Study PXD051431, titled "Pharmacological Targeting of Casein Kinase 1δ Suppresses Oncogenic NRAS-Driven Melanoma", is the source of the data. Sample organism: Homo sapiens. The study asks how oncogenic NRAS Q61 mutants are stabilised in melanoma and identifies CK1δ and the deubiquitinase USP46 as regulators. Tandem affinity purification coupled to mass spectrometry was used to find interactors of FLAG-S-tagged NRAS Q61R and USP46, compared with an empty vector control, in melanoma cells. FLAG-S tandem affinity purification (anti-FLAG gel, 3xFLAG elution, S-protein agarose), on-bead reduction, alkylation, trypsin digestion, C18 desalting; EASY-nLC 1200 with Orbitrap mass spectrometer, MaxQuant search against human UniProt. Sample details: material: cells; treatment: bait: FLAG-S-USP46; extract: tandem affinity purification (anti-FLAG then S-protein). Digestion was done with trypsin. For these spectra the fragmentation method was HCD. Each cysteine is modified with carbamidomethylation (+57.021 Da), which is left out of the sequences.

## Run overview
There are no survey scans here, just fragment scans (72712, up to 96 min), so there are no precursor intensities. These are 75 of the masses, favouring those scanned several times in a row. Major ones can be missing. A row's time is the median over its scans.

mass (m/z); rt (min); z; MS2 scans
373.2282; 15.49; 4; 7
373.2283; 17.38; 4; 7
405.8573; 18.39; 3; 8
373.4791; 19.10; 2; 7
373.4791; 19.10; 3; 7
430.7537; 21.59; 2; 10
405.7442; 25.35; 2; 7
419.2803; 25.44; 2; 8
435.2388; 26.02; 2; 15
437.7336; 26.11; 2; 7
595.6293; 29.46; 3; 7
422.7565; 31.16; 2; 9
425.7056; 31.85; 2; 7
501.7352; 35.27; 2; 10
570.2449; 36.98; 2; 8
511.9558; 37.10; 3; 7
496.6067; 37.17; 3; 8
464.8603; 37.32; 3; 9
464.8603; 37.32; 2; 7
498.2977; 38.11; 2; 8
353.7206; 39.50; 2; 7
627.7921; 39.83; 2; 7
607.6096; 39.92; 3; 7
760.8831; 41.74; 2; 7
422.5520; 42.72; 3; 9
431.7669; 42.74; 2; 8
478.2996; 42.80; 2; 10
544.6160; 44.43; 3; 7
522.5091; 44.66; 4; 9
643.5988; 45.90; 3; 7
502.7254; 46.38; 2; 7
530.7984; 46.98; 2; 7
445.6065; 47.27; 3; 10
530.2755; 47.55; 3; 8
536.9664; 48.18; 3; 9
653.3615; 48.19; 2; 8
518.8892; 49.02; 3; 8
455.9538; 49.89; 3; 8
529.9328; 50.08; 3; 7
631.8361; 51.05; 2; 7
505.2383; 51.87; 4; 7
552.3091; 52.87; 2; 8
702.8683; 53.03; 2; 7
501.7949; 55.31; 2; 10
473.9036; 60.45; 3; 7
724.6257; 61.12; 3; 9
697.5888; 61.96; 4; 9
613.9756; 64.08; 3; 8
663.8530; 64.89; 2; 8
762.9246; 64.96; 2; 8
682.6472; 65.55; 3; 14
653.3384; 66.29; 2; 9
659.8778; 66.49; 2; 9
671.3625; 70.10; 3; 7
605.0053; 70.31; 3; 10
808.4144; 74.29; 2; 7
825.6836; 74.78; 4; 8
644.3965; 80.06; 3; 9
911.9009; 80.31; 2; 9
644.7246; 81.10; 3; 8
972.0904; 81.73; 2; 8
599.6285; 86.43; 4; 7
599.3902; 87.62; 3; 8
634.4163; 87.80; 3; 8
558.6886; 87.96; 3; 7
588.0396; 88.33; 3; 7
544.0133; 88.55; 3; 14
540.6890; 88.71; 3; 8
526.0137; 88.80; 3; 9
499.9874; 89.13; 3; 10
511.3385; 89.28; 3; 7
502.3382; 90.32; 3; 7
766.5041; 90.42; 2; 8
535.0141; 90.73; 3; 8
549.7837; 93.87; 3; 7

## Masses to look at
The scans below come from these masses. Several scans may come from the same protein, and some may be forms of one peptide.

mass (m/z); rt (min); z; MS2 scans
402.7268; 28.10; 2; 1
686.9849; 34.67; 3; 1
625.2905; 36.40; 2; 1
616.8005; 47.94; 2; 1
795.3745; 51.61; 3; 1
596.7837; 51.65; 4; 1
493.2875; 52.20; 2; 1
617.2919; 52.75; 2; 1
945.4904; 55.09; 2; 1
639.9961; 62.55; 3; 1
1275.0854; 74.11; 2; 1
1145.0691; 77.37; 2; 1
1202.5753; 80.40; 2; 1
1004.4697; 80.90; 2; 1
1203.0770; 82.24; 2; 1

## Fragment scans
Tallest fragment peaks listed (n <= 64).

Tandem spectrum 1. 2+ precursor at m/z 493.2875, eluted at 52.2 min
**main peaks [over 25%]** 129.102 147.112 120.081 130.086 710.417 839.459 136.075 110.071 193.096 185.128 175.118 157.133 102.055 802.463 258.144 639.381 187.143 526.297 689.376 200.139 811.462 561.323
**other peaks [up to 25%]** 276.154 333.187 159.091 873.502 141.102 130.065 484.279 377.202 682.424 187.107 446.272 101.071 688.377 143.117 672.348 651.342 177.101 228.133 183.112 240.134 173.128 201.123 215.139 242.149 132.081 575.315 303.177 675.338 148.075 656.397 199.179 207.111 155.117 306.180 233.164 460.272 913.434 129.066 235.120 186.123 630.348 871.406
Best match: [Formyl]-LRVELAEK
ID confidence: 0.70
Source protein: Myosin-10 (MYH10, P35580), if the peptide is right
Assigned peaks:
102.055: Imm-E
129.102: y1-H2O
130.086: y1-NH3
147.112: y1
258.144: y2-H2O
276.154: y2
460.272: y4
484.279: prec-H2O++
526.297: b4
639.381: b5
682.424: a6
710.417: b6
811.462: a7
839.459: b7

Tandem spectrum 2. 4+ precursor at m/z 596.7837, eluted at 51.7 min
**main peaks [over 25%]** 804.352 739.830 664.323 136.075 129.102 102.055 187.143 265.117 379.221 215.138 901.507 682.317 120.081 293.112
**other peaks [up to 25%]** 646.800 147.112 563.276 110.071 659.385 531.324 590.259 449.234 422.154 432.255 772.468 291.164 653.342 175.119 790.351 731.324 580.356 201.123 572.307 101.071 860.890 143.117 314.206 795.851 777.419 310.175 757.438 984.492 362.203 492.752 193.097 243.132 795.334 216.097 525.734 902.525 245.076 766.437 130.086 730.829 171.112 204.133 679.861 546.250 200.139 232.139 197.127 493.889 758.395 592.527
Best match: [Formyl]-RHAEQERDELADEITNSASGK
ID confidence: 0.40
Source protein: Myosin-10 (MYH10, P35580), if the peptide is right
Assigned peaks:
101.071: Imm-Q
102.055: Imm-E
110.071: Imm-H
129.102: y1-H2O
130.086: y1-NH3
147.112: y1
187.143: internal-IT-CO
197.127: internal-IT-H2O
204.133: y2
215.138: internal-IT
216.097: internal-TN
243.132: internal-EL
245.076: internal-DE
291.164: y3
362.203: y4
449.234: y5
525.734: b8++
546.250: y6-NH3
563.276: y6
590.259: b9++
592.527: prec-NH3++++
646.800: b10++
664.323: y7
682.317: b11++
730.829: b12-H2O++
731.324: b12-NH3++
739.830: b12++
804.352: b13++
860.890: b14++

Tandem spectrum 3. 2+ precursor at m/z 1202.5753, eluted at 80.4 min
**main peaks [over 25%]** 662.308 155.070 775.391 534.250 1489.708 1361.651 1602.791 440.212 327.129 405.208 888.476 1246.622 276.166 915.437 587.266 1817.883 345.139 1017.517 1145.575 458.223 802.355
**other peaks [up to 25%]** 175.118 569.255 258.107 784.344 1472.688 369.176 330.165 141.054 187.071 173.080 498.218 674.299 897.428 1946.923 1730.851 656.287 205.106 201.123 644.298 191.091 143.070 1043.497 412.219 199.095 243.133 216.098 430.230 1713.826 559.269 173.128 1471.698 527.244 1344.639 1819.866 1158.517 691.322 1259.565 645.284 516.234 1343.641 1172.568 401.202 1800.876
Best match: DAASLESQLQDTQELLQEETR
ID confidence: 0.99
Source protein: Myosin-10 (MYH10, P35580)
Assigned peaks:
173.128: internal-SL-CO
175.118: y1
187.071: b2
201.123: internal-SL
216.098: internal-SQ
243.133: internal-LE
258.107: b3
276.166: y2
327.129: b4-H2O
330.165: internal-SLE
345.139: b4
401.202: internal-ASLE
405.208: y3
430.230: a5
440.212: b5-H2O
458.223: b5
534.250: y4
559.269: a6
569.255: b6-H2O
587.266: b6
644.298: y5-H2O
645.284: y5-NH3
656.287: b7-H2O
662.308: y5
674.299: b7
775.391: y6
784.344: b8-H2O
802.355: b8
888.476: y7
897.428: b9-H2O
915.437: b9
1017.517: y8
1043.497: b10
1145.575: y9
1158.517: b11
1246.622: y10
1259.565: b12
1343.641: y11-H2O
1344.639: y11-H2O isotope
1361.651: y11
1471.698: y12-H2O
1472.688: y12-NH3
1489.708: y12
1602.791: y13
1713.826: y14-NH3
1730.851: y14
1817.883: y15
1946.923: y16

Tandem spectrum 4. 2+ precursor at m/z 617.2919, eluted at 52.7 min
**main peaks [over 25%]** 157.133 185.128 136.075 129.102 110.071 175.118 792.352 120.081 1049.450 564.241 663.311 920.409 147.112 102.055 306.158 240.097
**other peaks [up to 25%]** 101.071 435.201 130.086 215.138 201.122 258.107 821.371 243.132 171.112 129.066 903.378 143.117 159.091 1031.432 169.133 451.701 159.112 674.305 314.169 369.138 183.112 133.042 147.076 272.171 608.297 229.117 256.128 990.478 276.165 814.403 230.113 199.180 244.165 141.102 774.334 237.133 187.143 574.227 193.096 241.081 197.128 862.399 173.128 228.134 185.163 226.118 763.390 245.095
Best match: ALEQQ[Deamidated]VEEMR
ID confidence: 0.99
Source protein: Myosin-10 (MYH10, P35580)
Assigned peaks:
101.071: Imm-Q
102.055: Imm-E
157.133: a2
175.118: y1
185.128: b2
201.122: internal-Q[Deamidated]V-CO
215.138: internal-LE-CO
229.117: internal-Q[Deamidated]V
230.113: internal-EQ-CO
240.097: internal-EQ-H2O
243.132: internal-LE
258.107: internal-EQ
306.158: y2
314.169: b3
435.201: y3
451.701: y7-H2O++
564.241: y4
663.311: y5
774.334: y6-H2O
792.352: y6
903.378: y7-NH3
920.409: y7
1031.432: y8-H2O
1049.450: y8

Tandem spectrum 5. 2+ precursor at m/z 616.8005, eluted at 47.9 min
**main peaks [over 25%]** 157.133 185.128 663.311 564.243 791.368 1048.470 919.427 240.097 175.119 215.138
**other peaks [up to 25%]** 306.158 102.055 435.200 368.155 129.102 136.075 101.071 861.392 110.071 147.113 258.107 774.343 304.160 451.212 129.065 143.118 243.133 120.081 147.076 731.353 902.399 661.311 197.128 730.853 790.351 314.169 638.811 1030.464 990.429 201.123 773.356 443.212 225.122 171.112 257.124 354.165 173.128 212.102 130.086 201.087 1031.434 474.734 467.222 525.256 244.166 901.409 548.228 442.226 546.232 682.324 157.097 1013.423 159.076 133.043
Against scan 4, this peptide measures about 0.98 Da lighter. Shared peaks include scan 4's b2, b3, y1, y2, y3, y4 and y5. Shifted by that mass: scan 4's y6 to 791.368, y7 to 919.427, y8 to 1048.470.
Best match: ALEQQVEEMR
ID confidence: 0.99
Source protein: Myosin-10 (MYH10, P35580)
Assigned peaks:
101.071: Imm-Q
102.055: Imm-E
157.133: a2
175.119: y1
185.128: b2
240.097: internal-EQ-H2O
257.124: internal-QQ
258.107: internal-EQ
306.158: y2
314.169: b3
435.200: y3
442.226: b4
451.212: y7-H2O++
546.232: y4-H2O
564.243: y4
663.311: y5
773.356: y6-H2O
774.343: y6-NH3
791.368: y6
901.409: y7-H2O
902.399: y7-NH3
919.427: y7
1030.464: y8-H2O
1031.434: y8-NH3
1048.470: y8
Looks chimeric with: ELEAELEDER/2 at m/z 616.79, with b2 243.133, y2 304.160, b4 443.212, y4 548.228, y5 661.311, y6 790.351, y7 861.392, y8 990.429

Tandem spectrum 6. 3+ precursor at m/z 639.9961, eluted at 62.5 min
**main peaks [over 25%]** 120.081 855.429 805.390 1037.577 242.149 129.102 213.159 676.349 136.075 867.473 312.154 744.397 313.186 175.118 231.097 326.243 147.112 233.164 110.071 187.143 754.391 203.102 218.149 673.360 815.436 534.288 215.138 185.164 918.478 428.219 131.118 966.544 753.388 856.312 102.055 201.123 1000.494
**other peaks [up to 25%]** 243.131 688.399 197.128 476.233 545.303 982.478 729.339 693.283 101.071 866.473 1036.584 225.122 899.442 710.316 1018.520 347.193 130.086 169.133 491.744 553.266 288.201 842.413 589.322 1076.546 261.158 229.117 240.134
Best match: KK[Formyl]VDDDLGTIESLEEAK
ID confidence: 0.40
Other possibilities: K[Formyl]KVDDDLGTIESLEEAK 0.25; [Formyl]-KKVDDDLGTIESLEEAK 0.20
The doubt is over which residue is modified.
Source protein: Myosin-10 (MYH10, P35580)
Assigned peaks for the leading candidate:
102.055: Imm-E
129.102: y1-H2O
130.086: y1-NH3
147.112: y1
201.123: y2-NH3
218.149: y2
347.193: y3
476.233: y4
491.744: b9-H2O++
589.322: y5
676.349: y6
729.339: b6
805.390: y7
842.413: b7
899.442: b8
918.478: y8
982.478: b9-H2O
1000.494: b9
1076.546: y10

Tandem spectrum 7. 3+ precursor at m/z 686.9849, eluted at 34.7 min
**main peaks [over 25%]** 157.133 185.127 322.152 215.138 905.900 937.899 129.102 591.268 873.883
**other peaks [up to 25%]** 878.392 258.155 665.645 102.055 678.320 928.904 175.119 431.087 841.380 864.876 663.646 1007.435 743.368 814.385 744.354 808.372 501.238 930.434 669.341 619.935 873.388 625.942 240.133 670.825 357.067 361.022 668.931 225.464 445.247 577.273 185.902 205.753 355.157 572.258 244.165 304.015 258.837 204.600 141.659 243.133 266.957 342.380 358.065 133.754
Best match: ALEEETKNHEAQ[Deamidated]IQDM[Oxidation]R
ID confidence: 0.95
Source protein: Myosin-10 (MYH10, P35580)
Assigned peaks:
102.055: Imm-E
157.133: a2
175.119: y1
185.127: b2
215.138: internal-LE-CO
243.133: internal-LE
258.155: y2-CH4SO
322.152: y2
501.238: y4-CH4SO
572.258: b5
591.268: b10++
665.645: prec-CH4SO+++
678.320: y5
743.368: y6-CH4SO
744.354: y12++
864.876: y14-NH3++
873.388: y14++
878.392: y7
928.904: y15-H2O++
937.899: y15++
1007.435: y8

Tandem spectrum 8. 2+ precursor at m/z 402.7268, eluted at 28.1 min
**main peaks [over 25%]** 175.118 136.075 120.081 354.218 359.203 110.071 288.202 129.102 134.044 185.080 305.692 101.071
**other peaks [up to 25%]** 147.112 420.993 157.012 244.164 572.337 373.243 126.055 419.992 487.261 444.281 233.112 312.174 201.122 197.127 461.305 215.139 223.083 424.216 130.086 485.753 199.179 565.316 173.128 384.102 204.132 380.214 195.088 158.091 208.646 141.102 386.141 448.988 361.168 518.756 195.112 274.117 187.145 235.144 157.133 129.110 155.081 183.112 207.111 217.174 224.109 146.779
Best match: no peptide assigned

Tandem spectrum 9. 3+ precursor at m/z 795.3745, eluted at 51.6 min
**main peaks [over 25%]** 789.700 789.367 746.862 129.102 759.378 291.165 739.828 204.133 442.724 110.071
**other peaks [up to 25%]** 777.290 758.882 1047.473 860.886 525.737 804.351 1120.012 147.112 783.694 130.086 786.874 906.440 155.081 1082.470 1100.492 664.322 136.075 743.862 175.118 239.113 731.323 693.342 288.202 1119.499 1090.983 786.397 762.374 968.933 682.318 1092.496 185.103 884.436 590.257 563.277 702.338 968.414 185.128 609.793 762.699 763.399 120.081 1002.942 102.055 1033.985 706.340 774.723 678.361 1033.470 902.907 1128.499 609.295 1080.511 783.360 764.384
Best match: [Formyl]-RHAEQERDELADEITNSASGK
ID confidence: 0.40
Source protein: Myosin-10 (MYH10, P35580), if the peptide is right
Assigned peaks:
102.055: Imm-E
110.071: Imm-H
129.102: y1-H2O
130.086: y1-NH3
147.112: y1
185.103: b1
185.128: internal-LA
204.133: y2
291.165: y3
525.737: b8++
563.277: y6
590.257: b9++
664.322: y7
682.318: b11++
731.323: b12-NH3++
739.828: b12++
789.367: prec-H2O+++
789.700: prec-NH3+++
804.351: b13++
860.886: b14++
902.907: b15-NH3++
906.440: y9
1002.942: b17-H2O++
1047.473: b18++
1082.470: b19-NH3++
1090.983: b19++
1092.496: y11
1100.492: y20++
1119.499: b20++

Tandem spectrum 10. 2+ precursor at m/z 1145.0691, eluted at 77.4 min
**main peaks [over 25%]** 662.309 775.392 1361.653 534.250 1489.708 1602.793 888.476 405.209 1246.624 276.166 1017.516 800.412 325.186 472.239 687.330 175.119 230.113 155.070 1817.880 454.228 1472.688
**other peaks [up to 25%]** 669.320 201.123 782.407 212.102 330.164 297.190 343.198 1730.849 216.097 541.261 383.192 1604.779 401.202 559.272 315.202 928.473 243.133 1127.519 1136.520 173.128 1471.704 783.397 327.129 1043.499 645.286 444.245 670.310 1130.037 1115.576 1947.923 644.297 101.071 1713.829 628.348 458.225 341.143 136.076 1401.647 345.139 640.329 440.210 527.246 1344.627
Against scan 3, the neutral mass is about 115.01 Da lighter. The peaks in common include that scan's y7, y8, y10, y11, y12, y13, y14 and y15. Moved by the same mass: that scan's b8 to 687.330 (b7 here), b9 to 800.412 (b8 here), b10 to 928.473 (b9 here), b11 to 1043.499 (b10 here).
Best match: AASLESQLQDTQELLQEETR
ID confidence: 0.99
Source protein: Myosin-10 (MYH10, P35580)
Assigned peaks:
101.071: Imm-Q
173.128: internal-SL-CO
175.119: y1
201.123: internal-SL
212.102: b3-H2O
216.097: internal-SQ
230.113: b3
243.133: internal-LE
276.166: y2
315.202: a4
325.186: b4-H2O
327.129: internal-ESQ-H2O
330.164: internal-SLE
343.198: b4
345.139: internal-ESQ
401.202: internal-ASLE
405.209: y3
444.245: a5
454.228: b5-H2O
458.225: internal-LESQ
472.239: b5
534.250: y4
541.261: b6-H2O
559.272: b6
644.297: y5-H2O
645.286: y5-NH3
662.309: y5
669.320: b7-H2O
687.330: b7
775.392: y6
782.407: b8-H2O
800.412: b8
888.476: y7
928.473: b9
1017.516: y8
1043.499: b10
1127.519: b11-NH3
1246.624: y10
1344.627: y11-NH3
1361.653: y11
1401.647: b13
1471.704: y12-H2O
1472.688: y12-NH3
1489.708: y12
1602.793: y13
1713.829: y14-NH3
1730.849: y14
1817.880: y15

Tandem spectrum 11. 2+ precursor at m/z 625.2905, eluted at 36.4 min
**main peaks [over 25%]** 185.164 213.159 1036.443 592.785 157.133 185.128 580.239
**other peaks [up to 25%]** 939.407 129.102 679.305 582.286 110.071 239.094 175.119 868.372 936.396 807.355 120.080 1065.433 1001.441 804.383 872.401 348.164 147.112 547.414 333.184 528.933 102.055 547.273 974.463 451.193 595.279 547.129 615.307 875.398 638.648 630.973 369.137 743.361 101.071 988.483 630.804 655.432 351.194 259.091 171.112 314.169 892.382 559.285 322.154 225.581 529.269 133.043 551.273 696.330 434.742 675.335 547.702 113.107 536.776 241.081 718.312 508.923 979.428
Against scan 4, the neutral mass is about 16.00 Da heavier. Shared peaks include that scan's b2, b3 and y1. Moved by the same mass: scan 4's y2 to 322.154, y3 to 451.193, y4 to 580.239, y5 to 679.305, y7 to 936.396.
Best match: ALEQ[Deamidated]QVEEM[Oxidation]R
ID confidence: 0.98
Source protein: Myosin-10 (MYH10, P35580)
Assigned peaks:
101.071: Imm-Q
102.055: Imm-E
157.133: a2
175.119: y1
185.128: b2
314.169: b3
322.154: y2
451.193: y3
580.239: y4
615.307: y5-CH4SO
679.305: y5
743.361: y6-CH4SO
807.355: y6
872.401: y7-CH4SO
936.396: y7
1001.441: y8-CH4SO
1065.433: y8

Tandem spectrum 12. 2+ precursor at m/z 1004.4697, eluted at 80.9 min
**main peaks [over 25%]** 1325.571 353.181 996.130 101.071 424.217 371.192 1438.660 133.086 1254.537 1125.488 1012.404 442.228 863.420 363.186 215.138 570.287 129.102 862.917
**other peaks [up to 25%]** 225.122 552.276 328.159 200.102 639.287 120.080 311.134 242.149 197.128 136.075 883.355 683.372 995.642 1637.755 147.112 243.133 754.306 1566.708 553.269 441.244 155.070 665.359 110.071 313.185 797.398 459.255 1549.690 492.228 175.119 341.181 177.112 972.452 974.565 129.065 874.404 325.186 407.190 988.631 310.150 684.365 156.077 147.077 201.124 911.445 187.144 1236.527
Best match: ELQAQIAELQ[Deamidated]EDFESEK
ID confidence: 0.99
Source protein: Myosin-10 (MYH10, P35580)
Assigned peaks:
101.071: Imm-Q
120.080: Imm-F
129.102: y1-H2O
147.112: y1
200.102: internal-QA
215.138: a2
225.122: b2-H2O
242.149: internal-LQ
243.133: b2
313.185: internal-LQA
328.159: internal-QAQ
353.181: b3-H2O
363.186: y3
371.192: b3
424.217: b4-H2O
441.244: internal-LQAQ
442.228: b4
492.228: y4
552.276: b5-H2O
553.269: b5-NH3
570.287: b5
639.287: y5
665.359: b6-H2O
683.372: b6
874.404: y15-H2O++
883.355: y7
1012.404: y8
1125.488: y9
1236.527: y10-H2O
1254.537: y10
1325.571: y11
1438.660: y12
1549.690: y13-NH3
1566.708: y13
1637.755: y14

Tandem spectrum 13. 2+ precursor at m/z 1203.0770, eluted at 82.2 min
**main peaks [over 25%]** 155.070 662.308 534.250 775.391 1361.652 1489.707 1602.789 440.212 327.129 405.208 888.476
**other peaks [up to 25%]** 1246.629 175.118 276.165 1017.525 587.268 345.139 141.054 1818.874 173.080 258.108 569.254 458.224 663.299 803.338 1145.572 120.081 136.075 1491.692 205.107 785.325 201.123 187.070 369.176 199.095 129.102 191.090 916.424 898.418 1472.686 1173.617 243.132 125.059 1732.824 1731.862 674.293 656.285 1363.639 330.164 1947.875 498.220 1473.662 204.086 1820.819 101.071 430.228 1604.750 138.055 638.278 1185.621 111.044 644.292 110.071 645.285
Relative to scan 3, the neutral mass is about 1.00 Da heavier. The peaks in common include scan 3's y6, y7, y8, y9, y10, y11, y12 and y13. Shifted by that mass: that scan's b9 to 916.424, y15 to 1818.874.
Best match: DAASLESQ[Deamidated]LQDTQELLQEETR
ID confidence: 0.99
Source protein: Myosin-10 (MYH10, P35580)
Assigned peaks:
101.071: Imm-Q
175.118: y1
187.070: b2
201.123: internal-SL
243.132: internal-LE
258.108: b3
276.165: y2
327.129: b4-H2O
330.164: internal-SLE
345.139: b4
405.208: y3
430.228: a5
440.212: b5-H2O
458.224: b5
534.250: y4
569.254: b6-H2O
587.268: b6
644.292: y5-H2O
645.285: y5-NH3
656.285: b7-H2O
662.308: y5
674.293: b7
775.391: y6
785.325: b8-H2O
803.338: b8
888.476: y7
898.418: b9-H2O
916.424: b9
1017.525: y8
1145.572: y9
1246.629: y10
1361.652: y11
1472.686: y12-NH3
1489.707: y12
1602.789: y13
1818.874: y15

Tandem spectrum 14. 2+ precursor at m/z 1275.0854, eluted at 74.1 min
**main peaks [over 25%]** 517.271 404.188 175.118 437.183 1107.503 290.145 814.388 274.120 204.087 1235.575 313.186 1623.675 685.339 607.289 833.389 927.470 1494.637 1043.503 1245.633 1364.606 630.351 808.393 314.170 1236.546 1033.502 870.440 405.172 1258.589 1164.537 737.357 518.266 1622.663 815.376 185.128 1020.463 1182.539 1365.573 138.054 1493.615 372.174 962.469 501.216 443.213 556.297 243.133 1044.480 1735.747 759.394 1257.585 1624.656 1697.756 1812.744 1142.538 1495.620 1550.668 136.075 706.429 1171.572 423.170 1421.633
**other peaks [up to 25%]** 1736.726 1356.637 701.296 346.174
Best match: IAQ[Deamidated]LEEELEEEQSNM[Oxidation]ELLNDR
ID confidence: 0.90
Source protein: Myosin-10 (MYH10, P35580)
Assigned peaks:
175.118: y1
185.128: b2
290.145: y2
314.170: b3
372.174: internal-Q[Deamidated]LE
404.188: y3
443.213: internal-AQ[Deamidated]LE
501.216: internal-Q[Deamidated]LEE
517.271: y4
556.297: b5
630.351: y5
685.339: b6
759.394: y6
814.388: b7
927.470: b8
1020.463: y8
1043.503: y9-CH4SO
1107.503: y9
1171.572: y10-CH4SO
1235.575: y10
1364.606: y11
1735.747: y14

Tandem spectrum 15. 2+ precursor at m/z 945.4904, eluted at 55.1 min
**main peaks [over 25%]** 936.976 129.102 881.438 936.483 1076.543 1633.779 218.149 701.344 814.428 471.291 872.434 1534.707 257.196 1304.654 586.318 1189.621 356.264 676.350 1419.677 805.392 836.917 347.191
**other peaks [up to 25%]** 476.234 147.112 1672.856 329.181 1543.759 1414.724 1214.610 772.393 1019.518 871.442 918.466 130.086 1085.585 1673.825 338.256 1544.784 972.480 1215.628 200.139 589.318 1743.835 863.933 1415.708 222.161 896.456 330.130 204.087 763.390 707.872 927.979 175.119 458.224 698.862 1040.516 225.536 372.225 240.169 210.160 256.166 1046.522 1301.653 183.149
Best match: KKVDDDLGTIESLEEAK
ID confidence: 0.99
Source protein: Myosin-10 (MYH10, P35580)
Assigned peaks:
129.102: y1-H2O
130.086: y1-NH3
147.112: y1
200.139: y2-H2O
218.149: y2
240.169: b2-NH3
257.196: b2
329.181: y3-H2O
330.130: internal-VDD
338.256: b3-H2O
347.191: y3
356.264: b3
458.224: y4-H2O
471.291: b4
476.234: y4
586.318: b5
589.318: y5
676.350: y6
698.862: b13-H2O++
701.344: b6
707.872: b13++
763.390: b14-H2O++
772.393: b14++
805.392: y7
814.428: b7
836.917: b15++
871.442: b8
872.434: b16++
881.438: y16++
918.466: y8
936.483: prec-H2O++
936.976: prec-NH3++
1019.518: y9
1076.543: y10
1085.585: b10
1189.621: y11
1301.653: b12
1304.654: y12
1414.724: b13
1419.677: y13
1534.707: y14
1633.779: y15

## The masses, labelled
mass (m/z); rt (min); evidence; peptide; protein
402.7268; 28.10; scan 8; unlabelled; -
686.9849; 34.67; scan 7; ALEEETKNHEAQ[Deamidated]IQDM[Oxidation]R; MYH10
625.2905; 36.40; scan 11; ALEQ[Deamidated]QVEEM[Oxidation]R; MYH10
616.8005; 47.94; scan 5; ALEQQVEEMR; MYH10
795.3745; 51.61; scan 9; [Formyl]-RHAEQERDELADEITNSASGK (only a guess); MYH10, if the peptide is right
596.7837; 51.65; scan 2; [Formyl]-RHAEQERDELADEITNSASGK (only a guess); MYH10, if the peptide is right
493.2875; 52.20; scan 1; [Formyl]-LRVELAEK (uncertain); MYH10, if the peptide is right
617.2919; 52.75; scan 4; ALEQQ[Deamidated]VEEMR; MYH10
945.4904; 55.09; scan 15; KKVDDDLGTIESLEEAK; MYH10
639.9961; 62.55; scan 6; KK[Formyl]VDDDLGTIESLEEAK (site uncertain); MYH10
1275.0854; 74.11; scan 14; IAQ[Deamidated]LEEELEEEQSNM[Oxidation]ELLNDR; MYH10
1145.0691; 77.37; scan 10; AASLESQLQDTQELLQEETR; MYH10
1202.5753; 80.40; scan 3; DAASLESQLQDTQELLQEETR; MYH10
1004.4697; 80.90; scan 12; ELQAQIAELQ[Deamidated]EDFESEK; MYH10
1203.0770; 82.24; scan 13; DAASLESQ[Deamidated]LQDTQELLQEETR; MYH10

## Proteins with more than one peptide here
- Scans 3, 4, 5, 6, 7, 10, 11, 12, 13, 14 and 15: 7 peptides of Myosin-10 (MYH10, P35580). These scans cover residues 1115-1131, 1182-1198, 1309-1329, 1378-1394, 1536-1545 and 1738-1758 of its 1976 residues. Scans 1, 2 and 9 may belong here too.